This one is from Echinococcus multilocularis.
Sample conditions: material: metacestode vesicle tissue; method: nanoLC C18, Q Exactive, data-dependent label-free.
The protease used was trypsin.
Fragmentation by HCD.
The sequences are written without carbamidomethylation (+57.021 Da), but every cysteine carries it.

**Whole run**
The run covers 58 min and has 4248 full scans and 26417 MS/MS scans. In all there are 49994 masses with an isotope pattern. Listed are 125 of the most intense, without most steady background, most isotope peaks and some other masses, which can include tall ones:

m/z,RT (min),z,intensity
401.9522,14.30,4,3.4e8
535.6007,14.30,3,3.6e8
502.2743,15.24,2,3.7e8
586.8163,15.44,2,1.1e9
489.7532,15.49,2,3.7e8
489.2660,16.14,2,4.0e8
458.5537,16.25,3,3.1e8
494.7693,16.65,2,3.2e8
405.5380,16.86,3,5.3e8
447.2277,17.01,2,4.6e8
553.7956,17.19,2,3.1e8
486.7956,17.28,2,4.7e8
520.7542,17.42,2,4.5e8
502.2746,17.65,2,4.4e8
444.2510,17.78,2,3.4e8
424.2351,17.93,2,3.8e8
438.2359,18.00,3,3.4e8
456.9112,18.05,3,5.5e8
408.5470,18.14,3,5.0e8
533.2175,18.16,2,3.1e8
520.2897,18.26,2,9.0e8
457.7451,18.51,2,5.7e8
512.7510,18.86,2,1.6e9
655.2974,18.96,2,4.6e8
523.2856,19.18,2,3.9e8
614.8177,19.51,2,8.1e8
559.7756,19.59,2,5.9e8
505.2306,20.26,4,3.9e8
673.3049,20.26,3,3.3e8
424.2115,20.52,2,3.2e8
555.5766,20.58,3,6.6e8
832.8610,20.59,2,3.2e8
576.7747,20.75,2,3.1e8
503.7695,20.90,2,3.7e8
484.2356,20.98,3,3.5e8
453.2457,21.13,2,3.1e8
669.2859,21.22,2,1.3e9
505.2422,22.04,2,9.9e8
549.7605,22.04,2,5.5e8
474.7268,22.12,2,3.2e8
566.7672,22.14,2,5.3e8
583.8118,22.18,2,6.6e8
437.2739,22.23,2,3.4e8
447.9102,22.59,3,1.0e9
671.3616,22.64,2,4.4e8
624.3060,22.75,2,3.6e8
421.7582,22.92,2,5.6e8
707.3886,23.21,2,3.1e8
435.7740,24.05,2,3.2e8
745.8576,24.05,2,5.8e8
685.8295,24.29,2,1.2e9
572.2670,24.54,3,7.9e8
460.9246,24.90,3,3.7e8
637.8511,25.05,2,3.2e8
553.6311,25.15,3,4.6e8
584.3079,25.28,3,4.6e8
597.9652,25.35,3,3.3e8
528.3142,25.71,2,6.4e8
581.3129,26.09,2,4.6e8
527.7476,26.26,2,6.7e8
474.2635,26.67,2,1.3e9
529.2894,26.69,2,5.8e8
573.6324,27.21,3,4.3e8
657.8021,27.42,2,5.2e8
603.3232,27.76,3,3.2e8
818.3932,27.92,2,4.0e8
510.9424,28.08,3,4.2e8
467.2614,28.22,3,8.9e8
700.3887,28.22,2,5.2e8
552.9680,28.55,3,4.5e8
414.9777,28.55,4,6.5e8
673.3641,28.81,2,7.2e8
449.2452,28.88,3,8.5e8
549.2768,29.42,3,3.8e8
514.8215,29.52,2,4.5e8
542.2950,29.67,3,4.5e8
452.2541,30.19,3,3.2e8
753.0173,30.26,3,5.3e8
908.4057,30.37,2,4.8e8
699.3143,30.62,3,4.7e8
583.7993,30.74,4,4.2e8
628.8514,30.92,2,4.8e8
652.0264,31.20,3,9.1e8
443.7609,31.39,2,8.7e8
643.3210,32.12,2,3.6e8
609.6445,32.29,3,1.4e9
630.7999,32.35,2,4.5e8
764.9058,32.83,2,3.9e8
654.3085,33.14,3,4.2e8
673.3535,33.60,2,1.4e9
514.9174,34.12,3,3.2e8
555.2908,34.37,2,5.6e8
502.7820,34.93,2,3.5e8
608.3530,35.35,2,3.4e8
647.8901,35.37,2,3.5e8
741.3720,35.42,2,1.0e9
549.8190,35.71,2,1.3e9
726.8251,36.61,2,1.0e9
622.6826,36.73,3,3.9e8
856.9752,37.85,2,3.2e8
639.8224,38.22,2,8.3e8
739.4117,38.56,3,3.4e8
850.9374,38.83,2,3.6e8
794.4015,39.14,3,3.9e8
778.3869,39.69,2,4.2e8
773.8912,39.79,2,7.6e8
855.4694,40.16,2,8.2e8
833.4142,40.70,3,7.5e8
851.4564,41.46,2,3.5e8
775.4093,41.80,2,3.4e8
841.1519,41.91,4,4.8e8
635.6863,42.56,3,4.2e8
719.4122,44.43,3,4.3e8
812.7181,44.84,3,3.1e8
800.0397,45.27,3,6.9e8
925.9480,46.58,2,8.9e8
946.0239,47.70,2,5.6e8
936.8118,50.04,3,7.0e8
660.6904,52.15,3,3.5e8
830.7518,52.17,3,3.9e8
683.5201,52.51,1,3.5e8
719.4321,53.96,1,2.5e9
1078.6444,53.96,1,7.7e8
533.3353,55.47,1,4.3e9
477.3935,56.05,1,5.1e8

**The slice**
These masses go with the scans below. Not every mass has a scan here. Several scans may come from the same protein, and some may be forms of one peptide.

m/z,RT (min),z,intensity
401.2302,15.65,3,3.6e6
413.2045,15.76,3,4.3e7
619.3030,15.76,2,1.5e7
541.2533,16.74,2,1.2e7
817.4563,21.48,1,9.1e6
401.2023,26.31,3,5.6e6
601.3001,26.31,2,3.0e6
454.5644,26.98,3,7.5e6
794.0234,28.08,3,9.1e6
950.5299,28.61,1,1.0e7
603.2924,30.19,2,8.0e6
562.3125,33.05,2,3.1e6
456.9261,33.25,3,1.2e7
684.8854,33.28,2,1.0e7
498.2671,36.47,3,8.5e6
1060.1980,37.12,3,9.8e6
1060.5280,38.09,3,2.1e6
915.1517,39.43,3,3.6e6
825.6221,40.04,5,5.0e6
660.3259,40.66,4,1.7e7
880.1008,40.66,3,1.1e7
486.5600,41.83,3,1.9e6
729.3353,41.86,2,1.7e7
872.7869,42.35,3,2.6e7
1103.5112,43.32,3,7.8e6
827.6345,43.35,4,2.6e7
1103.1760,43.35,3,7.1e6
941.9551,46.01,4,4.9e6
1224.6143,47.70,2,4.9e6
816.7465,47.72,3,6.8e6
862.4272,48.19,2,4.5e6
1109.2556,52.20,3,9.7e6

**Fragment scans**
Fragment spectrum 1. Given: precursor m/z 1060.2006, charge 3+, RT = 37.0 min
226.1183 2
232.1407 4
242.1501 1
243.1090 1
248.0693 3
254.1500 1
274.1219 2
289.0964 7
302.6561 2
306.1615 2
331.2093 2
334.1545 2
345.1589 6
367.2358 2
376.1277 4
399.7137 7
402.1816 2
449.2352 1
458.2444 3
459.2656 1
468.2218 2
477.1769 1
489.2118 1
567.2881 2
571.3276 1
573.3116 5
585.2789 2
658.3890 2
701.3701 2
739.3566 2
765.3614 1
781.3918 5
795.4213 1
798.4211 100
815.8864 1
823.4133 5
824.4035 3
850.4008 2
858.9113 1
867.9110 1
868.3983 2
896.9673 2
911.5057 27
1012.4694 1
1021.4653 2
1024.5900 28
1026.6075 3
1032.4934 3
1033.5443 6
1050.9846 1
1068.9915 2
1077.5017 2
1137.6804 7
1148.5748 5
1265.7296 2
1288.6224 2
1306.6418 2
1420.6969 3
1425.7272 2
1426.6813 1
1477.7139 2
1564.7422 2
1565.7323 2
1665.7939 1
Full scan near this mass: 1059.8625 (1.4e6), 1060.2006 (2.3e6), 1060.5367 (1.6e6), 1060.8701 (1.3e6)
Candidates, best first:
* AICILDHPIDGTNGSTSCQIIIPQNQVGR picked at isotope +1 | confident
Labelled peaks: 226.1183: internal-PQ; 232.1407: y2; 242.1501: internal-QI; 243.1090: internal-QN; 248.0693: internal-SC; 274.1219: internal-IC; 289.0964: internal-CQ; 331.2093: y3; 345.1589: b3; 376.1277: internal-SCQ; 399.7137: y7^2+; 402.1816: internal-CQI; 458.2444: b4; 459.2656: y4; 468.2218: internal-PQNQ; 477.1769: internal-TSCQ; 489.2118: internal-SCQI; 567.2881: internal-PQNQV; 571.3276: b5; 573.3116: y5; 701.3701: y6; 739.3566: b14^2+; 781.3918: y7-NH3; 795.4213: a7; 798.4211: y7; 823.4133: b7; 824.4035: b16-H2O^2+; 867.9110: b17-H2O^2+; 868.3983: b17-NH3^2+; 911.5057: y8; 1024.5900: y9; 1033.5443: b9; 1068.9915: b20-NH3^2+; 1077.5017: b20^2+; 1137.6804: y10; 1148.5748: b10; 1265.7296: y11; 1288.6224: b12-H2O; 1306.6418: b12; 1420.6969: b13; 1477.7139: b14; 1564.7422: b15; 1565.7323: b15 isotope; 1665.7939: b16

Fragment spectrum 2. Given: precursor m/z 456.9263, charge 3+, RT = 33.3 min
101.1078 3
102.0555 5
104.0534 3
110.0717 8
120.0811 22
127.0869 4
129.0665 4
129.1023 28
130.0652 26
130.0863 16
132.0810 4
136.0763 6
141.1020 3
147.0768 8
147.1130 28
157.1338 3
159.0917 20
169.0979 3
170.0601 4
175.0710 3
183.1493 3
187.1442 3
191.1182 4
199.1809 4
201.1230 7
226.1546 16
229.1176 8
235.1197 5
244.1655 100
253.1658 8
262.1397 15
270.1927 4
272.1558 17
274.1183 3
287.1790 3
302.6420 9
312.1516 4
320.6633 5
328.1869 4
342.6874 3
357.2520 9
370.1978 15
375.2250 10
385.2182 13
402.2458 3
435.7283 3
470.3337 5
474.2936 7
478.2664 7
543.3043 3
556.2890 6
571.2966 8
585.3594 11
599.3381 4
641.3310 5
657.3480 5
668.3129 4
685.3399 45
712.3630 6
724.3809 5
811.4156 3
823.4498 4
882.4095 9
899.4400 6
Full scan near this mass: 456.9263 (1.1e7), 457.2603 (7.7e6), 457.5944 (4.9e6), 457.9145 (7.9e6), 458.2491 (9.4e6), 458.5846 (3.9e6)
Candidates, best first:
* LRDWNVDLIPK | confident
Labelled peaks: 101.1078: K immonium; 127.0869: b2-NH3^2+; 129.1023: y1-H2O; 130.0863: y1-NH3; 147.1130: y1; 159.0917: W immonium; 201.1230: internal-DL-CO; 226.1546: y2-H2O; 229.1176: internal-DL; 244.1655: y2; 253.1658: b2-NH3; 270.1927: b2; 328.1869: internal-VDL; 357.2520: y3; 385.2182: b3; 470.3337: y4; 543.3043: a4; 571.2966: b4; 585.3594: y5; 657.3480: a5; 668.3129: b5-NH3; 685.3399: b5; 882.4095: b7-NH3; 899.4400: b7

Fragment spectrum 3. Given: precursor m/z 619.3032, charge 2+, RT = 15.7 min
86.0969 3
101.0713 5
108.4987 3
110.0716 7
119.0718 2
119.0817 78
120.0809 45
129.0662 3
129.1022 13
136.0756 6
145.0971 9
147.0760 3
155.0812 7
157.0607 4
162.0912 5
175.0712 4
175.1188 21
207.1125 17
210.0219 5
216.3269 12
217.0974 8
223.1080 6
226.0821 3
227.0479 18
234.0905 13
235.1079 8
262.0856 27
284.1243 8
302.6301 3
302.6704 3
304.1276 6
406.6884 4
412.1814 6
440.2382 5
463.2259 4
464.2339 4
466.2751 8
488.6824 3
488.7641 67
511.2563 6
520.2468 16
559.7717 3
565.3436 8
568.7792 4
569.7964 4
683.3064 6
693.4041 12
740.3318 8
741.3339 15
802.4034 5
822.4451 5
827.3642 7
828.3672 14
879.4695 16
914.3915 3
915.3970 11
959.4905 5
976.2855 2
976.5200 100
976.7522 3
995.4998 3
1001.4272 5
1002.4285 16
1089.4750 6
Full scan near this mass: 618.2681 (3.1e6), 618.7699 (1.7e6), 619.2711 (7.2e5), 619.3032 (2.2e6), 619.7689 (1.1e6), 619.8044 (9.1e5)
Candidates, best first:
* TCPGEQVYKR | confident
Labelled peaks: 101.0713: Q immonium; 136.0756: Y immonium; 155.0812: internal-PG; 175.1188: y1; 234.0905: a2; 262.0856: b2; 284.1243: internal-PGE; 412.1814: internal-PGEQ; 440.2382: y7^2+; 466.2751: y3; 488.7641: y8^2+; 559.7717: y9-H2O^2+; 565.3436: y4; 568.7792: y9^2+; 693.4041: y5; 822.4451: y6; 879.4695: y7; 959.4905: y8-NH3; 976.5200: y8
Probably co-isolated: FSSSSGYGGGSSR (2+, m/z 618.27): 235.1079: b2; 463.2259: y5; 520.2468: y6; 683.3064: y7; 740.3318: y8; 827.3642: y9; 914.3915: y10; 1001.4272: y11

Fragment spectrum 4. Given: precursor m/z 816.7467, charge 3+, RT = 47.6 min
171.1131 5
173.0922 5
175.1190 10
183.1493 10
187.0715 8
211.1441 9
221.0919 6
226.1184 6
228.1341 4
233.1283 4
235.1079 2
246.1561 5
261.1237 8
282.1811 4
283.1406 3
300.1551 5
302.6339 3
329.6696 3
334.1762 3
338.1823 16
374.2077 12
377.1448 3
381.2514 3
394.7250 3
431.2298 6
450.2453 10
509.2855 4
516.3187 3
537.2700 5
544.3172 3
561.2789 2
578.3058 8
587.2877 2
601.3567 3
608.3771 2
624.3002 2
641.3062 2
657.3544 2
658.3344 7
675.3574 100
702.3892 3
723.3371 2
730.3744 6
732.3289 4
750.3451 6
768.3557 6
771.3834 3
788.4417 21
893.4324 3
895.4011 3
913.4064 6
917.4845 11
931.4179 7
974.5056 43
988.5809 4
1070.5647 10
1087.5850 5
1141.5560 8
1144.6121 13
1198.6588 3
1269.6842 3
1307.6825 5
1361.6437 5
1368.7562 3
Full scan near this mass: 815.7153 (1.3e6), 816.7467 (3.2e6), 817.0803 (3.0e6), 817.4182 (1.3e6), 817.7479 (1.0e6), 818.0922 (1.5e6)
Candidates, best first:
* YGSSPYLYPLYGLGELPQGFAR | confident
Labelled peaks: 171.1131: internal-GL; 175.1190: y1; 183.1493: internal-PL-CO; 187.0715: internal-GE; 211.1441: internal-PL; 221.0919: b2; 226.1184: internal-PQ; 228.1341: internal-GLG; 233.1283: internal-PY-CO; 246.1561: y2; 261.1237: internal-PY; 283.1406: internal-PQG; 300.1551: internal-LGE; 329.6696: y6-NH3^2+; 334.1762: internal-LYG; 338.1823: y6^2+; 374.2077: internal-PYL; 377.1448: b4-H2O; 394.7250: y7^2+; 431.2298: internal-PLYG; 450.2453: y4; 537.2700: internal-PYLY; 544.3172: internal-PLYGL; 561.2789: y5-NH3; 578.3058: y5; 658.3344: y6-NH3; 675.3574: y6; 750.3451: b7-H2O; 768.3557: b7; 788.4417: y7; 913.4064: b8-H2O; 917.4845: y8; 931.4179: b8; 974.5056: y9; 1070.5647: y10-NH3; 1087.5850: y10; 1141.5560: b10; 1144.6121: y11; 1307.6825: y12; 1361.6437: b12

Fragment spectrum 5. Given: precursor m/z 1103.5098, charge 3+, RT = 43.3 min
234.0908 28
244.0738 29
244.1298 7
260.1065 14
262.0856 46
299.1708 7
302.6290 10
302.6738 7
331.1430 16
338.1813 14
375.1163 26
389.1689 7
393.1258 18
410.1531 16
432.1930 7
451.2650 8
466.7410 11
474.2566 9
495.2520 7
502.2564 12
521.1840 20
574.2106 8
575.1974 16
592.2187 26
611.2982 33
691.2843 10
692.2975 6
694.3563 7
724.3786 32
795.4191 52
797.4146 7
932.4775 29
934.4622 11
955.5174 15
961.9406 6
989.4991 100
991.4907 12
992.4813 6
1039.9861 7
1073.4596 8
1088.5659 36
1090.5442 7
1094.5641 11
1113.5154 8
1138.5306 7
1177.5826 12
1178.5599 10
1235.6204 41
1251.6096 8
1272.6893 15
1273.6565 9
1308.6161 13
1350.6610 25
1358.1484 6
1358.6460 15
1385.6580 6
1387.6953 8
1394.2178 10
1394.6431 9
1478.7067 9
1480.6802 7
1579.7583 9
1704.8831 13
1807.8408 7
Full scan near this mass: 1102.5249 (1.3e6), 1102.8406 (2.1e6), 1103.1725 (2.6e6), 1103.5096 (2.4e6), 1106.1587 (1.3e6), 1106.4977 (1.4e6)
Candidates, best first:
* CTMQAVFDKFGVDNNTQDFVGHAICLYR picked at isotope +2 | confident
Labelled peaks: 234.0908: a2; 244.0738: b2-H2O; 244.1298: internal-DK; 260.1065: internal-MQ; 262.0856: b2; 299.1708: internal-QAV; 331.1430: internal-MQA; 338.1813: y2; 375.1163: b3-H2O; 393.1258: b3; 432.1930: internal-TMQA; 451.2650: y3; 466.7410: y7^2+; 495.2520: y8^2+; 521.1840: b4; 574.2106: b5-H2O; 575.1974: b5-NH3; 592.2187: b5; 611.2982: y4; 691.2843: b6; 724.3786: y5; 795.4191: y6; 932.4775: y7; 961.9406: y16^2+; 989.4991: y8; 1039.9861: y18^2+; 1088.5659: y9; 1113.5154: y19^2+; 1177.5826: y20^2+; 1235.6204: y10; 1308.6161: y22^2+; 1350.6610: y11; 1358.1484: y23^2+; 1358.6460: y23^2+ isotope; 1478.7067: y12; 1579.7583: y13; 1807.8408: y15

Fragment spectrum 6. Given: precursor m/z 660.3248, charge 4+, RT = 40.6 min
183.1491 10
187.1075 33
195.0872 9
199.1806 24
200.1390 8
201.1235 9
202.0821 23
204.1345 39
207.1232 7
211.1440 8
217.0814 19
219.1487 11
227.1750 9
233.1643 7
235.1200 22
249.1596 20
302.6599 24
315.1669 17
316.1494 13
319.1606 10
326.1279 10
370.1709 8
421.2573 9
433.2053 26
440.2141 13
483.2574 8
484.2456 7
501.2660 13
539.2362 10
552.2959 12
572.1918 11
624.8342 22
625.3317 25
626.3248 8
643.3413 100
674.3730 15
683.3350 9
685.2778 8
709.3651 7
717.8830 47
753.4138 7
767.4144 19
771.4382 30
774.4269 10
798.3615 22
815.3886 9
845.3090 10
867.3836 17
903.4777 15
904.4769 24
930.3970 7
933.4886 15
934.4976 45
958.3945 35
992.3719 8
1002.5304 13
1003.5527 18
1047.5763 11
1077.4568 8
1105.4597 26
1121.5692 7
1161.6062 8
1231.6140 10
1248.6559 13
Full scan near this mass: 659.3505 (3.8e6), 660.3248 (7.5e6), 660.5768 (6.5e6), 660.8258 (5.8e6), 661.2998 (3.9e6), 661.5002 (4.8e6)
Candidates, best first:
* LLGHMMDCFVSVSNLYKPINDGK | confident
Labelled peaks: 183.1491: internal-PI-CO; 187.1075: y2-NH3; 195.0872: internal-GH; 199.1806: a2; 202.0821: internal-SN; 204.1345: y2; 211.1440: internal-PI; 227.1750: b2; 315.1669: internal-SNL; 319.1606: y3; 326.1279: internal-GHM; 421.2573: b4; 433.2053: y4; 440.2141: internal-PIND; 552.2959: b5; 624.8342: y11^2+; 625.3317: y6-H2O; 643.3413: y6; 674.3730: y12^2+; 683.3350: b6; 709.3651: y13-NH3^2+; 717.8830: y13^2+; 767.4144: y14^2+; 771.4382: y7; 798.3615: b7; 930.3970: a8; 934.4976: y8; 958.3945: b8; 1047.5763: y9; 1105.4597: b9; 1248.6559: y11

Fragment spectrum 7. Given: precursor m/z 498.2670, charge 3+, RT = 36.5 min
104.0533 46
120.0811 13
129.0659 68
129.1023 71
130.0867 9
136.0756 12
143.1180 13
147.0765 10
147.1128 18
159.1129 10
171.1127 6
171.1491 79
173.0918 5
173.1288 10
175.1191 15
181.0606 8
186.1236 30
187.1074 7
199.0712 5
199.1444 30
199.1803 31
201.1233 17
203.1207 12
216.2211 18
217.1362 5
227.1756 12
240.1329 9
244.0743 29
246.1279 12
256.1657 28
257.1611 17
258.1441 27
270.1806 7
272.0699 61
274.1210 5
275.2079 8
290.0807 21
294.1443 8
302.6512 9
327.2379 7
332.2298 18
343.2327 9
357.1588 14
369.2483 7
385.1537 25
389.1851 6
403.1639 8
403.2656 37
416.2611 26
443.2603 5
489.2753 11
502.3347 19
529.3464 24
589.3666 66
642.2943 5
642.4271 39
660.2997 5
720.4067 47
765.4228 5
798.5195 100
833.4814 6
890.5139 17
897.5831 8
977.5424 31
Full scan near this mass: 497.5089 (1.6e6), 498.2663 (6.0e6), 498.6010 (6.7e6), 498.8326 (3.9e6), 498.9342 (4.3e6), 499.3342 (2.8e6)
Candidates, best first:
* ECILSGLMSVAGKK | confident
Labelled peaks: 104.0533: M immonium; 129.1023: y1-H2O; 130.0867: y1-NH3; 147.1128: y1; 240.1329: internal-LSG-H2O; 257.1611: internal-AGK; 258.1441: internal-LSG; 272.0699: b2-H2O; 275.2079: y2; 290.0807: b2; 332.2298: y3; 385.1537: b3-H2O; 389.1851: internal-SGLM; 403.1639: b3; 403.2656: y4; 489.2753: y10^2+; 502.3347: y5; 589.3666: y6; 642.2943: b6-H2O; 660.2997: b6; 720.4067: y7; 890.5139: y9; 977.5424: y10
Probably co-isolated: VVGVLLGALR (2+, m/z 498.83): 175.1191: y1; 199.1444: b2; 256.1657: b3; 416.2611: y4; 529.3464: y5; 642.4271: y6; 798.5195: y8; 897.5831: y9

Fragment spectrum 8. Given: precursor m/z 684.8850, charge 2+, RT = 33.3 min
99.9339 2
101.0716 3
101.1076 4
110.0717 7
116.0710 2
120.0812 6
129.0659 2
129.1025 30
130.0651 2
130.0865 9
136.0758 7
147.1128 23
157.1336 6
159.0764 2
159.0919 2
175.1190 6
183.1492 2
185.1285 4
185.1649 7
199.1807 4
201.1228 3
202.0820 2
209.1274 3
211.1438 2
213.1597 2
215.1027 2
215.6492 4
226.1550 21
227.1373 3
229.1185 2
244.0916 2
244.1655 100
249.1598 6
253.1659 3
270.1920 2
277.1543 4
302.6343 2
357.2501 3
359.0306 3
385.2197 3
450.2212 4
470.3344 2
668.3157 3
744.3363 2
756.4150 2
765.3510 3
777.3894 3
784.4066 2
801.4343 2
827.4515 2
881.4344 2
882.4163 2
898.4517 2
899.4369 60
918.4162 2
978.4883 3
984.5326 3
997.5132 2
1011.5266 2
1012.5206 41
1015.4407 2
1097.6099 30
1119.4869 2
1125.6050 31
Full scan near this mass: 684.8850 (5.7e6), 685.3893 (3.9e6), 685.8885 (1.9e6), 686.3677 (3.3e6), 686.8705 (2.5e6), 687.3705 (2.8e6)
The same neutral mass as scan 2, at another charge and at about the same time. The peaks in common include that scan's b2, b3, b7, y1, y2, y3 and y4.
Candidates, best first:
* LRDWNVDLIPK | confident
Labelled peaks: 101.1076: K immonium; 129.1025: y1-H2O; 130.0865: y1-NH3; 147.1128: y1; 159.0919: W immonium; 183.1492: internal-IP-CO; 201.1228: internal-DL-CO; 211.1438: internal-IP; 215.1027: internal-VD; 226.1550: y2-H2O; 227.1373: y2-NH3; 229.1185: internal-DL; 244.1655: y2; 253.1659: b2-NH3; 270.1920: b2; 357.2501: y3; 385.2197: b3; 450.2212: b7^2+; 470.3344: y4; 668.3157: b5-NH3; 756.4150: a6; 784.4066: b6; 881.4344: b7-H2O; 882.4163: b7-NH3; 899.4369: b7; 984.5326: a8; 1012.5206: b8; 1097.6099: a9; 1125.6050: b9

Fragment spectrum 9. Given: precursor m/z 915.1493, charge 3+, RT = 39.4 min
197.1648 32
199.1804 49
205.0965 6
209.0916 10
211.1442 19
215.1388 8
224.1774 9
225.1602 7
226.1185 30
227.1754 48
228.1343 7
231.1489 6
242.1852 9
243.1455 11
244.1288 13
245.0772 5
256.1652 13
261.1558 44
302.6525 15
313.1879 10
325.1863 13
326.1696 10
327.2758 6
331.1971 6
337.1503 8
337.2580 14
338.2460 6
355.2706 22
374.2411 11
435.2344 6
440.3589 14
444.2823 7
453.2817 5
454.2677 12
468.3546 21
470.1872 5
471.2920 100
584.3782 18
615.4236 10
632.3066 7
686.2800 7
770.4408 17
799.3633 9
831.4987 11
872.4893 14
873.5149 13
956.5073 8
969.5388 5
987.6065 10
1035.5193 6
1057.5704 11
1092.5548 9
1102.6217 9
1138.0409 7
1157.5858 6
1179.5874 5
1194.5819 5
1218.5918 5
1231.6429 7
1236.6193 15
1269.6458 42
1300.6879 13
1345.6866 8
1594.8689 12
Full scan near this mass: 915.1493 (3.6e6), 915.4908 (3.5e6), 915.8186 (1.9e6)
Candidates, best first:
* KLLIFTDGVDENKPDTWGELPLNK picked at isotope +1 | confident
Labelled peaks: 199.1804: internal-LL-CO; 211.1442: internal-LP; 224.1774: b2-H2O; 225.1602: b2-NH3; 227.1754: internal-LL; 228.1343: internal-LN; 242.1852: b2; 243.1455: y2-H2O; 244.1288: y2-NH3; 245.0772: internal-DE; 261.1558: y2; 325.1863: internal-PLN; 327.2758: a3; 337.2580: b3-H2O; 338.2460: b3-NH3; 355.2706: b3; 374.2411: y3; 440.3589: a4; 453.2817: y4-H2O; 454.2677: y4-NH3; 468.3546: b4; 471.2920: y4; 584.3782: y5; 615.4236: b5; 686.2800: internal-PDTWGE; 770.4408: y7; 831.4987: b7; 956.5073: y8; 1057.5704: y9; 1102.6217: b10; 1138.0409: y20^2+; 1194.5819: y21^2+; 1231.6429: b11; 1269.6458: y11; 1345.6866: b12

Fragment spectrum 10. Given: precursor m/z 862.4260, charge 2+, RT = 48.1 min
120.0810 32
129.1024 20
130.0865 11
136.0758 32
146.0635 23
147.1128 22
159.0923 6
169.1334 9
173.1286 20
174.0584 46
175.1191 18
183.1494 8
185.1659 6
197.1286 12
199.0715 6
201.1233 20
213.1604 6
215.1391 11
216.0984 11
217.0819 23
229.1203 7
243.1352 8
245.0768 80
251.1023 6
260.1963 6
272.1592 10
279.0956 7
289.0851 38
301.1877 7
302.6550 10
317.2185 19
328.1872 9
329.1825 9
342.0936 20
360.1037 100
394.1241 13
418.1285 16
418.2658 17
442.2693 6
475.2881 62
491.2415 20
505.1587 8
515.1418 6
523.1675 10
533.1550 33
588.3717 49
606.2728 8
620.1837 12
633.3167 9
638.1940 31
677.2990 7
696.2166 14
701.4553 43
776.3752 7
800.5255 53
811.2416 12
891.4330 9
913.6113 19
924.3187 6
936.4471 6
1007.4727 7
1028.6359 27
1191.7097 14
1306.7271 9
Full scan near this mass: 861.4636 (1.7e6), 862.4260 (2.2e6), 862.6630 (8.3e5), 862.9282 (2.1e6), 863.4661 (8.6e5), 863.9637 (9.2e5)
Candidates, best first:
* [+42.0106]-MDEDYDIVILGTGLK | confident
Labelled peaks: 129.1024: y1-H2O; 130.0865: y1-NH3; 136.0758: Y immonium; 146.0635: a1; 147.1128: y1; 174.0584: b1; 185.1659: internal-IV-CO; 201.1233: internal-DI-CO; 213.1604: internal-IV; 216.0984: internal-GTG; 217.0819: internal-DE-CO; 229.1203: internal-DI; 245.0768: internal-DE; 251.1023: internal-DY-CO; 260.1963: y2; 272.1592: internal-LGT; 279.0956: internal-DY; 289.0851: b2; 317.2185: y3; 328.1872: internal-DIV; 329.1825: internal-LGTG; 342.0936: internal-DED-H2O; 360.1037: internal-DED; 394.1241: internal-DYD; 418.1285: b3; 418.2658: y4; 475.2881: y5; 505.1587: a4; 515.1418: b4-H2O; 523.1675: internal-DEDY; 533.1550: b4; 588.3717: y6; 696.2166: b5; 701.4553: y7; 800.5255: y8; 811.2416: b6; 913.6113: y9; 1028.6359: y10; 1191.7097: y11; 1306.7271: y12

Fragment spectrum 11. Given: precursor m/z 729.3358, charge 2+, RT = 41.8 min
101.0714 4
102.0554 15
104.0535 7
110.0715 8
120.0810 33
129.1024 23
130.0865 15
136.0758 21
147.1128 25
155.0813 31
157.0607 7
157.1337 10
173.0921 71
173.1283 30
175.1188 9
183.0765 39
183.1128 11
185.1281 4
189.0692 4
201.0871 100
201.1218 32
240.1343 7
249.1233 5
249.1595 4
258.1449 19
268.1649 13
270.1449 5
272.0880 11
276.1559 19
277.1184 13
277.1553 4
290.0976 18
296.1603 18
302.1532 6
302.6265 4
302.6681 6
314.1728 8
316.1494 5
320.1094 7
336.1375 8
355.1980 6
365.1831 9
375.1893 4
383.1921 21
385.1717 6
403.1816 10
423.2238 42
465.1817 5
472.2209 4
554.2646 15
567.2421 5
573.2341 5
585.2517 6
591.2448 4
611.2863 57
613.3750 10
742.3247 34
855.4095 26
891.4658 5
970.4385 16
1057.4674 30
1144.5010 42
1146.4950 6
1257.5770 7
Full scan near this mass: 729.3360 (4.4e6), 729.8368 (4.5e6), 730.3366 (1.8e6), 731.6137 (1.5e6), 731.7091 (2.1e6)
Candidates, best first:
* EALSSDLMGMFEK | confident
Labelled peaks: 102.0554: a1; 104.0535: M immonium; 120.0810: F immonium; 129.1024: y1-H2O; 130.0865: y1-NH3; 147.1128: y1; 157.1337: internal-AL-CO; 173.0921: a2; 173.1283: internal-LS-CO; 183.0765: b2-H2O; 183.1128: internal-LS-H2O; 185.1281: internal-AL; 189.0692: internal-MG; 201.0871: b2; 201.1218: internal-LS; 249.1233: internal-FE-CO; 258.1449: y2-H2O; 272.0880: internal-SSD-H2O; 276.1559: y2; 277.1184: internal-FE; 290.0976: internal-SSD; 296.1603: b3-H2O; 302.1532: internal-LMG; 314.1728: b3; 316.1494: internal-SDL; 320.1094: internal-MGM; 336.1375: internal-GMF; 383.1921: b4-H2O; 403.1816: internal-LSSD; 423.2238: y3; 465.1817: internal-GMFE; 554.2646: y4; 585.2517: b6-H2O; 611.2863: y5; 742.3247: y6; 855.4095: y7; 970.4385: y8; 1057.4674: y9; 1144.5010: y10; 1257.5770: y11

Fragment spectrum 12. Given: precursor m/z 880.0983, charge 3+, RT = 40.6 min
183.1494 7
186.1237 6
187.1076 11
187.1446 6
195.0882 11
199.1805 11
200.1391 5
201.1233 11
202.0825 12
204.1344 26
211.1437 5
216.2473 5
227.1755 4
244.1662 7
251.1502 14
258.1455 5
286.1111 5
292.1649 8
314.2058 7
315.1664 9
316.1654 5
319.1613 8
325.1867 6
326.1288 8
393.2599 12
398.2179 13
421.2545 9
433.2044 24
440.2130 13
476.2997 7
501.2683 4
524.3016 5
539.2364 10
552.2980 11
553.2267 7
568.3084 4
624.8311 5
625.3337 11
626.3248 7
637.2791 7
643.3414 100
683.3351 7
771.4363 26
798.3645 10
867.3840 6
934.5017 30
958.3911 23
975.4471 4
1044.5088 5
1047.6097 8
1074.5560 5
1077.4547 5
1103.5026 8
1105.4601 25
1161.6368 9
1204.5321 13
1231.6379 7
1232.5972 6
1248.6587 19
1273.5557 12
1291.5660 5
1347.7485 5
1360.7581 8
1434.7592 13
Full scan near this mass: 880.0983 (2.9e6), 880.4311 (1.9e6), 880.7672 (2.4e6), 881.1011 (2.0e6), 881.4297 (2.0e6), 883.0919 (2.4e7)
The same neutral mass as scan 6, at another charge and at about the same time. The peaks in common include scan 6's y2, y3, y4, y6, y7, y8, y11 and y11^2+.
Candidates, best first:
* LLGHMMDCFVSVSNLYKPINDGK | confident
Labelled peaks: 183.1494: internal-PI-CO; 186.1237: y2-H2O; 187.1076: y2-NH3; 195.0882: internal-GH; 199.1805: a2; 202.0825: internal-SN; 204.1344: y2; 211.1437: internal-PI; 227.1755: b2; 292.1649: internal-YK; 315.1664: internal-SNL; 319.1613: y3; 325.1867: internal-PIN; 326.1288: internal-GHM; 393.2599: a4; 421.2545: b4; 433.2044: y4; 440.2130: internal-PIND; 524.3016: y9^2+; 552.2980: b5; 624.8311: y11^2+; 625.3337: y6-H2O; 637.2791: b11-H2O^2+; 643.3414: y6; 683.3351: b6; 771.4363: y7; 798.3645: b7; 934.5017: y8; 958.3911: b8; 1105.4601: b9; 1161.6368: y10; 1204.5321: b10; 1231.6379: y11-NH3; 1248.6587: y11; 1273.5557: b11-H2O; 1291.5660: b11; 1434.7592: y13

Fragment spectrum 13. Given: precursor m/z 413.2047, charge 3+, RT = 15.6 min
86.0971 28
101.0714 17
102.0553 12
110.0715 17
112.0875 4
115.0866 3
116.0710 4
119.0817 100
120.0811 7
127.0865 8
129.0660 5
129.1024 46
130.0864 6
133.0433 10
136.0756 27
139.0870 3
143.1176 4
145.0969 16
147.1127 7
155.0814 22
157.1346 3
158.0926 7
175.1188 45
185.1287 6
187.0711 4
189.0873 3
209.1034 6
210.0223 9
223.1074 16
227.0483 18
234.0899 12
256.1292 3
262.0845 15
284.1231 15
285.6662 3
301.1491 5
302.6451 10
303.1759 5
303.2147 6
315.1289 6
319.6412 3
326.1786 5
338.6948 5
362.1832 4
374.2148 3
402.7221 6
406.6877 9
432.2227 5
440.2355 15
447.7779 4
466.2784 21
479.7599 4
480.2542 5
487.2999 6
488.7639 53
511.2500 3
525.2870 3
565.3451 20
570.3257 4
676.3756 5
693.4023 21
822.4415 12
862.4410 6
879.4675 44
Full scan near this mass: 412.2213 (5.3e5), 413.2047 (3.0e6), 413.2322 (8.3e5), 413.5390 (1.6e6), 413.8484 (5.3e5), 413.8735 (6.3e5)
The same neutral mass as scan 3, in a different charge state and at about the same time. Recurring here: scan 3's y1, y3, y4, y5, y6, y7, y7^2+ and y8^2+.
Candidates, best first:
* TCPGEQVYKR | confident
Labelled peaks: 101.0714: Q immonium; 102.0553: E immonium; 112.0875: R-NH3 immonium; 127.0865: internal-PG-CO; 133.0433: C(cam) immonium; 136.0756: Y immonium; 155.0814: internal-PG; 158.0926: y1-NH3; 175.1188: y1; 187.0711: internal-GE; 234.0899: a2; 262.0845: b2; 284.1231: internal-PGE; 303.2147: y2; 315.1289: internal-GEQ; 326.1786: y8^3+; 338.6948: y5-NH3^2+; 402.7221: y6-H2O^2+; 440.2355: y7^2+; 466.2784: y3; 479.7599: y8-H2O^2+; 480.2542: y8-NH3^2+; 488.7639: y8^2+; 511.2500: internal-PGEQV; 565.3451: y4; 676.3756: y5-NH3; 693.4023: y5; 822.4415: y6; 862.4410: y7-NH3; 879.4675: y7

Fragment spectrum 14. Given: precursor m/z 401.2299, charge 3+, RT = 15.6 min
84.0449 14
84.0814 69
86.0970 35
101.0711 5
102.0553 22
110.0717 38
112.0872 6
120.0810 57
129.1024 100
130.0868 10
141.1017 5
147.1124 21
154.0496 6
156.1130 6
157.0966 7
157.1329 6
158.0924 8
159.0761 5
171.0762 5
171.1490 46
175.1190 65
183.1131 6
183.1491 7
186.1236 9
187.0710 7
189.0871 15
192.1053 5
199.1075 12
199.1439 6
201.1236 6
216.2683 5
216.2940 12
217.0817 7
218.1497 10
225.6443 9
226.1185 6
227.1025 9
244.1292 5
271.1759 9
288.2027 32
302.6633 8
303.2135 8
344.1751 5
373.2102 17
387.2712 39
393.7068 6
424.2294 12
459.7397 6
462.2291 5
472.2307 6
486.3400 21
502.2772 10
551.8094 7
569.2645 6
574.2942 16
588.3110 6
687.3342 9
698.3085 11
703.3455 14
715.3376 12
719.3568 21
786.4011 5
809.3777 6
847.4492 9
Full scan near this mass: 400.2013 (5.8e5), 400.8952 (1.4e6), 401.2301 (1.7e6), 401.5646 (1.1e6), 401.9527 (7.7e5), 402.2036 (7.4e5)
Candidates, best first:
* KRDEGEVVLR picked at isotope +1 | possible
* VVGVKSEGEVAK | unlikely
More than one peptide fits the precursor and some of the fragments.
Labelled peaks, assuming the first: 84.0449: E-H2O immonium; 84.0814: K-NH3 immonium; 86.0970: L/I immonium; 102.0553: E immonium; 112.0872: R-NH3 immonium; 158.0924: y1-NH3; 175.1190: y1; 192.1053: b3-NH3^2+; 271.1759: y2-NH3; 288.2027: y2; 387.2712: y3; 486.3400: y4; 569.2645: b5-NH3; 698.3085: b6-NH3; 715.3376: b6

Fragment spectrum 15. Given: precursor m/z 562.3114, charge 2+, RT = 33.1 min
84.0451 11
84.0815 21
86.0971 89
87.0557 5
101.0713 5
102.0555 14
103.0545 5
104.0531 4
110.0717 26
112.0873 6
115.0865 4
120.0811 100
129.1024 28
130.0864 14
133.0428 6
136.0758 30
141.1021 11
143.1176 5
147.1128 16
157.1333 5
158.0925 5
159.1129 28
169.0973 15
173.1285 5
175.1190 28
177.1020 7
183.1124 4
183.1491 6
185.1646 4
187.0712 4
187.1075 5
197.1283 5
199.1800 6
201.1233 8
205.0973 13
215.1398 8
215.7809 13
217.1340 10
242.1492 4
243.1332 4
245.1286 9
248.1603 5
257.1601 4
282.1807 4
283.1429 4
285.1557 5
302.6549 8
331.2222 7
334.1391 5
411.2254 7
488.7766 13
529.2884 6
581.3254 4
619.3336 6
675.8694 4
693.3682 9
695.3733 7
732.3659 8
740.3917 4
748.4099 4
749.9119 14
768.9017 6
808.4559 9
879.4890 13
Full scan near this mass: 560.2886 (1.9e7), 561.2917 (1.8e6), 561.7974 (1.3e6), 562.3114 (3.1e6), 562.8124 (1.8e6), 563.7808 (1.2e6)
Candidates, best first:
* FPALNGLYTK | confident
Labelled peaks: 84.0815: K-NH3 immonium; 86.0971: L/I immonium; 87.0557: N immonium; 120.0811: F immonium; 129.1024: y1-H2O; 130.0864: y1-NH3; 136.0758: Y immonium; 141.1021: internal-PA-CO; 147.1128: y1; 169.0973: internal-PA; 217.1340: a2; 245.1286: b2; 248.1603: y2; 282.1807: internal-PAL; 285.1557: internal-LNG; 411.2254: y3; 488.7766: y9^2+; 581.3254: y5; 695.3733: y6; 808.4559: y7; 879.4890: y8

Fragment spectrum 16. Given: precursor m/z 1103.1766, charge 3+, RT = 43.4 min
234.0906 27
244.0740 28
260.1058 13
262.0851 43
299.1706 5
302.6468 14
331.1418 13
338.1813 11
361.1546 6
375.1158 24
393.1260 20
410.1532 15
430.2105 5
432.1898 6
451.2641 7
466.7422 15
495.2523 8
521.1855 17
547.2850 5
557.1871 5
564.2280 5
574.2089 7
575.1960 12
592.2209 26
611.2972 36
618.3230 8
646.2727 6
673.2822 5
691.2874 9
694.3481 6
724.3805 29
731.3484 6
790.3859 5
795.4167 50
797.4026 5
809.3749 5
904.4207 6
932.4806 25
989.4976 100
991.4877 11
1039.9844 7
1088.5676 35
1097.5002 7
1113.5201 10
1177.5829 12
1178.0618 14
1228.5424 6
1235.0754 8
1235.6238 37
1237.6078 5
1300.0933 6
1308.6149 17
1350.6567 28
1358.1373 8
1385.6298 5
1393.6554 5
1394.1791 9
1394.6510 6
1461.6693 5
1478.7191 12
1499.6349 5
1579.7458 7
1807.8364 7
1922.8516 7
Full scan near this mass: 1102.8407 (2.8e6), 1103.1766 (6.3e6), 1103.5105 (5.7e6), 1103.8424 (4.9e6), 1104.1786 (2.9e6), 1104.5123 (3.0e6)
Candidates, best first:
* CTMQAVFDKFGVDNNTQDFVGHAICLYR picked at isotope +1 | confident
Labelled peaks: 234.0906: a2; 244.0740: b2-H2O; 260.1058: internal-MQ; 262.0851: b2; 299.1706: internal-QAV; 331.1418: internal-MQA; 338.1813: y2; 361.1546: internal-TMQ; 375.1158: b3-H2O; 393.1260: b3; 430.2105: internal-MQAV; 432.1898: internal-TMQA; 451.2641: y3; 466.7422: y7^2+; 495.2523: y8^2+; 521.1855: b4; 564.2280: a5; 574.2089: b5-H2O; 575.1960: b5-NH3; 592.2209: b5; 611.2972: y4; 618.3230: y10^2+; 673.2822: b6-H2O; 691.2874: b6; 724.3805: y5; 731.3484: y12-NH3^2+; 790.3859: y13^2+; 795.4167: y6; 904.4207: y15^2+; 932.4806: y7; 989.4976: y8; 1039.9844: y18^2+; 1088.5676: y9; 1113.5201: y19^2+; 1177.5829: y20^2+; 1228.5424: b10; 1235.0754: y21^2+; 1235.6238: y10; 1300.0933: y22-NH3^2+; 1308.6149: y22^2+; 1350.6567: y11; 1358.1373: y23^2+; 1393.6554: y24^2+; 1461.6693: y12-NH3; 1478.7191: y12; 1579.7458: y13; 1807.8364: y15; 1922.8516: y16

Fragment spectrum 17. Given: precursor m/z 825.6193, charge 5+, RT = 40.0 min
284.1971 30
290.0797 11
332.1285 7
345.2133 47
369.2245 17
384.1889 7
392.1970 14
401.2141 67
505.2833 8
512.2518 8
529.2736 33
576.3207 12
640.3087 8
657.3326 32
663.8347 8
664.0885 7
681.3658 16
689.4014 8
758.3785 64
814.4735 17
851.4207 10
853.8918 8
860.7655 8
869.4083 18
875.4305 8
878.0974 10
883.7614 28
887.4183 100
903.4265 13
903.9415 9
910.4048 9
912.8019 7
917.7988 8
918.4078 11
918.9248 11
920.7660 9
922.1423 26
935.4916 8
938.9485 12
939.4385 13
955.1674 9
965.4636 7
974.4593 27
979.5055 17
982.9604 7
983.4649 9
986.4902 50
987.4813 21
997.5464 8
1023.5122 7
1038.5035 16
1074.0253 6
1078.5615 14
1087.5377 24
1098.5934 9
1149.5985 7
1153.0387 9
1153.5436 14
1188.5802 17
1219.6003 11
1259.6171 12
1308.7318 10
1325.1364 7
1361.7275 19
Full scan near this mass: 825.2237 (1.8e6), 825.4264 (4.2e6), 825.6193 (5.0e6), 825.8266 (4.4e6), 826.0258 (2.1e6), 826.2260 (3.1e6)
Candidates, best first:
* KHDIYISCVSHDHNVAAKPFFIALVATTVETQQPER picked at isotope +2 | probable
Labelled peaks: 284.1971: internal-ALV; 384.1889: y3-NH3; 392.1970: internal-PFF; 401.2141: y3; 505.2833: internal-PFFI; 512.2518: y4-NH3; 529.2736: y4; 576.3207: internal-PFFIA; 640.3087: b5-NH3; 657.3326: b5; 689.4014: internal-PFFIAL; 758.3785: y6; 853.8918: b14^2+; 860.7655: b22^3+; 869.4083: y7-H2O; 887.4183: y7; 903.4265: b15^2+; 922.1423: b24^3+; 938.9485: b16^2+; 955.1674: b25^3+; 965.4636: b17-H2O^2+; 974.4593: b17^2+; 986.4902: y8; 1038.5035: b18^2+; 1087.5377: y9; 1188.5802: y10; 1259.6171: y11

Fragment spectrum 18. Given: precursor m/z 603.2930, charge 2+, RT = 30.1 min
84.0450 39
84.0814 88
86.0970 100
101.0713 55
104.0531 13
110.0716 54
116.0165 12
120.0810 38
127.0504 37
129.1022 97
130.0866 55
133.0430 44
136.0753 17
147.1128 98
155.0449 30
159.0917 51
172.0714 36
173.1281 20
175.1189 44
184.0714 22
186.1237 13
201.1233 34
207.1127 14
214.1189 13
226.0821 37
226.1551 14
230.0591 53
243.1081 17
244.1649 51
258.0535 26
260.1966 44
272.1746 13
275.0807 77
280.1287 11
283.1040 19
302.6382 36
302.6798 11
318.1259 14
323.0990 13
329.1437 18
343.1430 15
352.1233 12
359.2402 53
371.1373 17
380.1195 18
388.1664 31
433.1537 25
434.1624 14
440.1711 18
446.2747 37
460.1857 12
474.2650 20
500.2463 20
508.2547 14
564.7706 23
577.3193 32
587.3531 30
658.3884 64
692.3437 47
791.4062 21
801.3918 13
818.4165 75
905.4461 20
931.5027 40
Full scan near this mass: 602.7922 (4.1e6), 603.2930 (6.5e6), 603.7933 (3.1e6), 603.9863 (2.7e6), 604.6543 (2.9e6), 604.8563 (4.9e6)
Candidates, best first:
* CNLCALDAIR | confident
Labelled peaks: 86.0970: L/I immonium; 133.0430: a1; 175.1189: y1; 258.0535: b2-NH3; 275.0807: b2; 359.2402: y3; 371.1373: b3-NH3; 388.1664: b3; 460.1857: internal-CALD; 474.2650: y4; 587.3531: y5; 658.3884: y6; 801.3918: y7-NH3; 818.4165: y7; 931.5027: y8

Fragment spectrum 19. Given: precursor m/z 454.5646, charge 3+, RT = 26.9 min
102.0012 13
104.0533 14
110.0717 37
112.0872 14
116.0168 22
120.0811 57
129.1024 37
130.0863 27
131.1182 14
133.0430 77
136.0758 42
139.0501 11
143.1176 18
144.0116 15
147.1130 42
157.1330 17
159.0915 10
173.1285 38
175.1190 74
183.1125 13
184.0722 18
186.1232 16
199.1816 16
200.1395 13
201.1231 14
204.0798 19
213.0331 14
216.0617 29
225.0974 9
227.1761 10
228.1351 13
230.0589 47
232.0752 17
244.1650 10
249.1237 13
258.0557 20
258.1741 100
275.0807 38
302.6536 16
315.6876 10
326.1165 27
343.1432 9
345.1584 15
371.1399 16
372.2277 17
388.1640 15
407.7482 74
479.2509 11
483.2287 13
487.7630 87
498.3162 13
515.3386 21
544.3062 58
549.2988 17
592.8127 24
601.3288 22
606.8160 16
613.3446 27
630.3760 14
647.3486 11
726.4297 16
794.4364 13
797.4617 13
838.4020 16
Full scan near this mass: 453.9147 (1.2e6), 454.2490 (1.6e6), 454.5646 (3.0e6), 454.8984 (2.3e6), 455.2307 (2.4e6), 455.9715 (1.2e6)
Against scan 18, this peptide measures about 156.10 Da heavier. Recurring here: that scan's b2, b3 and y1. Moved by the same mass: that scan's y3 to 515.3386 (y4 here).
Candidates, best first:
* CNLCALDAIRR | confident
Labelled peaks: 112.0872: R-NH3 immonium; 133.0430: a1; 175.1190: y1; 200.1395: internal-NL-CO; 204.0798: internal-CA-CO; 228.1351: internal-NL; 232.0752: internal-CA; 258.0557: b2-NH3; 258.1741: y4^2+; 275.0807: b2; 315.6876: y5^2+; 345.1584: internal-LCA; 371.1399: b3-NH3; 372.2277: y6^2+; 388.1640: b3; 407.7482: y7^2+; 479.2509: y8-NH3^2+; 487.7630: y8^2+; 498.3162: y4-NH3; 515.3386: y4; 544.3062: y9^2+; 592.8127: y10-NH3^2+; 601.3288: y10^2+; 613.3446: y5-NH3; 726.4297: y6-NH3; 797.4617: y7-NH3

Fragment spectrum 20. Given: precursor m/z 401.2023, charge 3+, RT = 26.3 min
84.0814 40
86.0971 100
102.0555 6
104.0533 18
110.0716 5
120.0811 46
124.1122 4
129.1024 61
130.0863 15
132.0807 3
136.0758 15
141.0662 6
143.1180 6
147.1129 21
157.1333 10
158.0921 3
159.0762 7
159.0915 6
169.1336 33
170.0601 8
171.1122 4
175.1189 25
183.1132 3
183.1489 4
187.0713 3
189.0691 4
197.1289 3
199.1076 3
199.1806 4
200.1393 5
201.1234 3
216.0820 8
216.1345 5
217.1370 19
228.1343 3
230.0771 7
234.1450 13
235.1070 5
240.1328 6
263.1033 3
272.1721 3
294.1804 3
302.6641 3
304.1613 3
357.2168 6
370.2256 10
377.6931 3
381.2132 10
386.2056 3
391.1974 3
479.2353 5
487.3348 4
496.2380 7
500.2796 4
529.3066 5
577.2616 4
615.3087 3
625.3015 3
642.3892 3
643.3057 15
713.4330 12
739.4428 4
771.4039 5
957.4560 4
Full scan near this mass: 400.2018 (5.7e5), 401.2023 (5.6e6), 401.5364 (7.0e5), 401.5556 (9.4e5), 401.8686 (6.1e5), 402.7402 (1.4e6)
Candidates, best first:
* IMGEKFDFSK | confident
Labelled peaks: 84.0814: K-NH3 immonium; 86.0971: L/I immonium; 102.0555: E immonium; 104.0533: M immonium; 120.0811: F immonium; 129.1024: y1-H2O; 130.0863: y1-NH3; 147.1129: y1; 159.0762: internal-GE-CO; 187.0713: internal-GE; 189.0691: internal-MG; 216.1345: y2-H2O; 217.1370: a2; 234.1450: y2; 235.1070: internal-FS; 263.1033: internal-FD; 377.6931: y6-NH3^2+; 381.2132: y3; 386.2056: y6^2+; 391.1974: internal-KFD; 479.2353: y8^2+; 496.2380: y4; 625.3015: y5-H2O; 643.3057: y5; 771.4039: y6

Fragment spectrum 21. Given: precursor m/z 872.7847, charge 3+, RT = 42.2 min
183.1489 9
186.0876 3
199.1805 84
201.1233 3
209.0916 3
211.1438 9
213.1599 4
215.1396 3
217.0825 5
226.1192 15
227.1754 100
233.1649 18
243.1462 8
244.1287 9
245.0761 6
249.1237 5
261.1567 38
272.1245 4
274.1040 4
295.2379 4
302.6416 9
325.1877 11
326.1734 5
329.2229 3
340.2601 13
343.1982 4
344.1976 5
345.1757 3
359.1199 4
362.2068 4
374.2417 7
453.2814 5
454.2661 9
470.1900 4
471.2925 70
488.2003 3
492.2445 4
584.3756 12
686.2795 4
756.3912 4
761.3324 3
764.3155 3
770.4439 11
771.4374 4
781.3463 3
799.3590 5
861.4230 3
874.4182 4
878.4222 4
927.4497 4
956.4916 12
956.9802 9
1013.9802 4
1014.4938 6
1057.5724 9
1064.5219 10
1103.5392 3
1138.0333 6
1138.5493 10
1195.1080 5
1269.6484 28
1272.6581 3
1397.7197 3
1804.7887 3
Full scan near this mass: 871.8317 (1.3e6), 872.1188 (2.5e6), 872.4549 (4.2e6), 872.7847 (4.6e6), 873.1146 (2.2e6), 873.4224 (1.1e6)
Candidates, best first:
* LLIFTDGVDENKPDTWGELPLNK picked at isotope +2 | confident
Labelled peaks: 183.1489: internal-LP-CO; 199.1805: a2; 211.1438: internal-LP; 217.0825: internal-TD; 227.1754: b2; 243.1462: y2-H2O; 244.1287: y2-NH3; 245.0761: internal-DE; 249.1237: internal-FT; 261.1567: y2; 272.1245: internal-DGV; 274.1040: internal-TDG; 325.1877: internal-PLN; 340.2601: b3; 344.1976: internal-IFT-H2O; 359.1199: internal-DEN; 362.2068: internal-IFT; 374.2417: y3; 453.2814: y4-H2O; 454.2661: y4-NH3; 471.2925: y4; 584.3756: y5; 686.2795: internal-PDTWGE; 756.3912: y13^2+; 770.4439: y7; 878.4222: y15^2+; 956.4916: y17^2+; 1013.9802: y18^2+; 1057.5724: y9; 1064.5219: y19^2+; 1138.0333: y20^2+; 1269.6484: y11; 1397.7197: y12

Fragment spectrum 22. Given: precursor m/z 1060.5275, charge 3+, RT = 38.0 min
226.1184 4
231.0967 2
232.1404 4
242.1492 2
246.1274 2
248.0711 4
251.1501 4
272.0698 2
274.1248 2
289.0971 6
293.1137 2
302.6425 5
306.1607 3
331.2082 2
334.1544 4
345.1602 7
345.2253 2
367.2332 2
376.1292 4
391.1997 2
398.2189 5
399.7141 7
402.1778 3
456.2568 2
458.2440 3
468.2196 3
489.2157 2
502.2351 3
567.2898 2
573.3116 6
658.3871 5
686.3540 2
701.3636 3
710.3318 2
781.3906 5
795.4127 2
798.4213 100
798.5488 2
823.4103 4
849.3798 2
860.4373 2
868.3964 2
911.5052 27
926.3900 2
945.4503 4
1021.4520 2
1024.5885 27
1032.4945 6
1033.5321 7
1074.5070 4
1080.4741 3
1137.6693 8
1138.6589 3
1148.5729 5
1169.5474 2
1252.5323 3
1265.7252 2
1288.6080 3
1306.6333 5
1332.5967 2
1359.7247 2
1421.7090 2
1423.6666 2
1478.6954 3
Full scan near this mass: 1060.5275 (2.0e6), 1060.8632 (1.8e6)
Candidates, best first:
* AICILDHPIDGTN[+0.9840]GSTSCQIIIPQNQVGR picked at isotope +1 | probable
Labelled peaks: 226.1184: internal-PQ; 232.1404: y2; 242.1492: internal-QI; 248.0711: internal-SC; 289.0971: internal-CQ; 331.2082: y3; 345.1602: b3; 376.1292: internal-SCQ; 391.1997: y7-NH3^2+; 399.7141: y7^2+; 402.1778: internal-CQI; 456.2568: y8^2+; 458.2440: b4; 468.2196: internal-PQNQ; 489.2157: internal-SCQI; 502.2351: internal-CILD; 567.2898: internal-PQNQV; 573.3116: y5; 686.3540: b6; 701.3636: y6; 781.3906: y7-NH3; 795.4127: a7; 798.4213: y7; 823.4103: b7; 868.3964: b17-H2O^2+; 911.5052: y8; 1021.4520: b19^2+; 1024.5885: y9; 1137.6693: y10; 1148.5729: b10; 1265.7252: y11; 1306.6333: b12; 1478.6954: b14

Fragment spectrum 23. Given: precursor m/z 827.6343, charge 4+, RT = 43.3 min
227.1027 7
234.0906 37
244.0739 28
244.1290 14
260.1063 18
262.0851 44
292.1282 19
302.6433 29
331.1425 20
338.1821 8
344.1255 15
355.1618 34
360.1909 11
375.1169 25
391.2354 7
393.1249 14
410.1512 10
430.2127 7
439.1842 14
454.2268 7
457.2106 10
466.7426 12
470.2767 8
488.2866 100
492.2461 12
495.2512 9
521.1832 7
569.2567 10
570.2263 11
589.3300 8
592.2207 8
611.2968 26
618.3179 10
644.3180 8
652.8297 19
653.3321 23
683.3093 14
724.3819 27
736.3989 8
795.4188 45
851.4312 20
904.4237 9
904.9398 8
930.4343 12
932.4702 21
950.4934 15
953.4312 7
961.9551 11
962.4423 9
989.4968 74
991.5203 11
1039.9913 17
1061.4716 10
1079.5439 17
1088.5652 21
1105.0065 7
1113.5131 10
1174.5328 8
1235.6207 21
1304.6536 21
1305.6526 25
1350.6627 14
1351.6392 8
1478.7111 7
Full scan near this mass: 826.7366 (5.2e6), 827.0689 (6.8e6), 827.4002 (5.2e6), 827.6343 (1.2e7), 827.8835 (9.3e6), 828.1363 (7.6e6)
Candidates, best first:
* CTMQAVFDKFGVDNNTQDFVGHAICLYR picked at isotope +1 | confident
Labelled peaks: 234.0906: a2; 244.0739: b2-H2O; 244.1290: internal-DK; 260.1063: internal-MQ; 262.0851: b2; 331.1425: internal-MQA; 338.1821: y2; 375.1169: b3-H2O; 393.1249: b3; 430.2127: internal-MQAV; 466.7426: y7^2+; 495.2512: y8^2+; 521.1832: b4; 592.2207: b5; 611.2968: y4; 618.3179: y10^2+; 724.3819: y5; 795.4188: y6; 904.4237: y15^2+; 932.4702: y7; 953.4312: y16-NH3^2+; 961.9551: y16^2+; 989.4968: y8; 1039.9913: y18^2+; 1088.5652: y9; 1105.0065: y19-NH3^2+; 1113.5131: y19^2+; 1235.6207: y10; 1350.6627: y11; 1478.7111: y12

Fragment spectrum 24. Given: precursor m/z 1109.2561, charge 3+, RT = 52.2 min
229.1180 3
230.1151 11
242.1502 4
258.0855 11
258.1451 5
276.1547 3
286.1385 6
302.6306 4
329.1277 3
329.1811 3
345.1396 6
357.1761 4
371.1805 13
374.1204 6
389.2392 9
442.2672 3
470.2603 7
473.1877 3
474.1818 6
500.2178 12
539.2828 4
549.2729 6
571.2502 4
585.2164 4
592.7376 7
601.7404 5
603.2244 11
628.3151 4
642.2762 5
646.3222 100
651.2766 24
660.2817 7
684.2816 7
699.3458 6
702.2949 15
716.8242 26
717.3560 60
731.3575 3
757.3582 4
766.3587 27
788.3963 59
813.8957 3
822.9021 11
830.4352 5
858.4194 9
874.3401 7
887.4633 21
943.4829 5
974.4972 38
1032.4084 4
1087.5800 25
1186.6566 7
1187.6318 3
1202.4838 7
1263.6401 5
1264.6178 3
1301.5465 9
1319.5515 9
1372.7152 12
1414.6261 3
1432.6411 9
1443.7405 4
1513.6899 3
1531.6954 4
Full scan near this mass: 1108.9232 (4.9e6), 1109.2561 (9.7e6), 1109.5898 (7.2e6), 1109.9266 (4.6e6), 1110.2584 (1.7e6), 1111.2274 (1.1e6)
Candidates, best first: unknown

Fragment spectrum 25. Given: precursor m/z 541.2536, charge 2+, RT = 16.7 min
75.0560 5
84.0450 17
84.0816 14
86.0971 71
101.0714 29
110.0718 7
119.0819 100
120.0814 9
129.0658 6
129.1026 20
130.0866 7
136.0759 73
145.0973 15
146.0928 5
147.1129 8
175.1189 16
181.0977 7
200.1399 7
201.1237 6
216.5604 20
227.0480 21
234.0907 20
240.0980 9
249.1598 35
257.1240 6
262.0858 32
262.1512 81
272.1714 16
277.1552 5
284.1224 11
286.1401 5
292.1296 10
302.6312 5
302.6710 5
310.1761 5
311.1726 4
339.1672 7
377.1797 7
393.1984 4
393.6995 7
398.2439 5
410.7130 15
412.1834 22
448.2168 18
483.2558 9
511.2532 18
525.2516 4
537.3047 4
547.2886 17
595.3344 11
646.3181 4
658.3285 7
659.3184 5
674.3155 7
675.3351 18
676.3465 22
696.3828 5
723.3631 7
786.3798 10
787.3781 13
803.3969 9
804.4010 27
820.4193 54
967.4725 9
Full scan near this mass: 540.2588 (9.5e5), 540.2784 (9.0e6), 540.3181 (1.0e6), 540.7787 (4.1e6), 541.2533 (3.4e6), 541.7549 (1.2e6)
Against scan 3, the neutral mass is about 156.10 Da lighter. Recurring here: scan 3's b2. Shifted by that mass, divided by the ion's charge: scan 3's y3 to 310.1761 (y2 here), y5 to 537.3047 (y4 here), y7 to 723.3631 (y6 here), y8 to 820.4193 (y7 here), y8^2+ to 410.7130 (y7^2+ here).
Candidates, best first:
* TCPGEQVYK | confident
Labelled peaks: 84.0450: E-H2O immonium; 84.0816: K-NH3 immonium; 101.0714: Q immonium; 129.1026: y1-H2O; 130.0866: y1-NH3; 136.0759: Y immonium; 147.1129: y1; 234.0907: a2; 262.0858: b2; 284.1224: internal-PGE; 310.1761: y2; 410.7130: y7^2+; 412.1834: internal-PGEQ; 511.2532: internal-PGEQV; 537.3047: y4; 674.3155: internal-PGEQVY; 723.3631: y6; 803.3969: y7-NH3; 820.4193: y7

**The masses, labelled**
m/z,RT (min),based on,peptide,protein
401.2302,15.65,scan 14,KRDEGEVVLR picked at isotope +1 (uncertain),-
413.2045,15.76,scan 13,TCPGEQVYKR,Rab GDP dissociation inhibitor (A0A068YD19)
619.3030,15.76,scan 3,TCPGEQVYKR,Rab GDP dissociation inhibitor (A0A068YD19)
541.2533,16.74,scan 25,TCPGEQVYK,Rab GDP dissociation inhibitor (A0A068YD19)
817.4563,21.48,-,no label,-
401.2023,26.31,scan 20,IMGEKFDFSK,Rab GDP dissociation inhibitor (A0A068YD19)
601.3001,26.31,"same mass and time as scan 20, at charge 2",IMGEKFDFSK,Rab GDP dissociation inhibitor (A0A068YD19)
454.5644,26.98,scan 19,CNLCALDAIRR,Rab GDP dissociation inhibitor (A0A068YD19)
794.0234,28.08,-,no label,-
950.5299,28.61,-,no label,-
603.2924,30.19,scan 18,CNLCALDAIR,Rab GDP dissociation inhibitor (A0A068YD19)
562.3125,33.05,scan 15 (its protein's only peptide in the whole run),FPALNGLYTK,Purine nucleoside phosphorylase (A0A068Y2F6) (rests on one peptide)
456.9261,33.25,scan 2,LRDWNVDLIPK,Rab GDP dissociation inhibitor (A0A068YD19)
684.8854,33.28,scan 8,LRDWNVDLIPK,Rab GDP dissociation inhibitor (A0A068YD19)
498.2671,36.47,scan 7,ECILSGLMSVAGKK,Rab GDP dissociation inhibitor (A0A068YD19)
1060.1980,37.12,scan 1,AICILDHPIDGTNGSTSCQIIIPQNQVGR picked at isotope +1,Rab GDP dissociation inhibitor (A0A068YD19)
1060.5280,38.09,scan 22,AICILDHPIDGTN[+0.9840]GSTSCQIIIPQNQVGR picked at isotope +1,Rab GDP dissociation inhibitor (A0A068YD19)
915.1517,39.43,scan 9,KLLIFTDGVDENKPDTWGELPLNK picked at isotope +1,Rab GDP dissociation inhibitor (A0A068YD19)
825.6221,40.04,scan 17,KHDIYISCVSHDHNVAAKPFFIALVATTVETQQPER picked at isotope +2,Rab GDP dissociation inhibitor (A0A068YD19)
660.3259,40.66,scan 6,LLGHMMDCFVSVSNLYKPINDGK,Rab GDP dissociation inhibitor (A0A068YD19)
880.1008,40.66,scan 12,LLGHMMDCFVSVSNLYKPINDGK,Rab GDP dissociation inhibitor (A0A068YD19)
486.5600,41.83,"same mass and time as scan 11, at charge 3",EALSSDLMGMFEK,Rab GDP dissociation inhibitor (A0A068YD19)
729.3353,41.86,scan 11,EALSSDLMGMFEK,Rab GDP dissociation inhibitor (A0A068YD19)
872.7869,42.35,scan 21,LLIFTDGVDENKPDTWGELPLNK picked at isotope +2,Rab GDP dissociation inhibitor (A0A068YD19)
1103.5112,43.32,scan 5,CTMQAVFDKFGVDNNTQDFVGHAICLYR picked at isotope +2,Rab GDP dissociation inhibitor (A0A068YD19)
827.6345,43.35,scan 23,CTMQAVFDKFGVDNNTQDFVGHAICLYR picked at isotope +1,Rab GDP dissociation inhibitor (A0A068YD19)
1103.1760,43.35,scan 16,CTMQAVFDKFGVDNNTQDFVGHAICLYR picked at isotope +1,Rab GDP dissociation inhibitor (A0A068YD19)
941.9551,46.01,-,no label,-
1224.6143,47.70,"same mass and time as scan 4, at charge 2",YGSSPYLYPLYGLGELPQGFAR,Rab GDP dissociation inhibitor (A0A068YD19)
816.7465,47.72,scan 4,YGSSPYLYPLYGLGELPQGFAR,Rab GDP dissociation inhibitor (A0A068YD19)
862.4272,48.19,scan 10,[+42.0106]-MDEDYDIVILGTGLK,Rab GDP dissociation inhibitor (A0A068YD19)
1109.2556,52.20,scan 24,no label,-

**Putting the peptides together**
- Scans 1, 2, 3, 4, 5, 6, 7, 8, 9, 10, 11, 12, 13, 16, 17, 18, 19, 20, 21, 22, 23 and 25: 16 peptides of Rab GDP dissociation inhibitor (EmuJ_000767200, A0A068YD19). These scans cover residues 1-29, 59-79, 129-141, 146-197, 203-213, 224-245, 305-369, 377-399 and 429-438 of its 447 residues.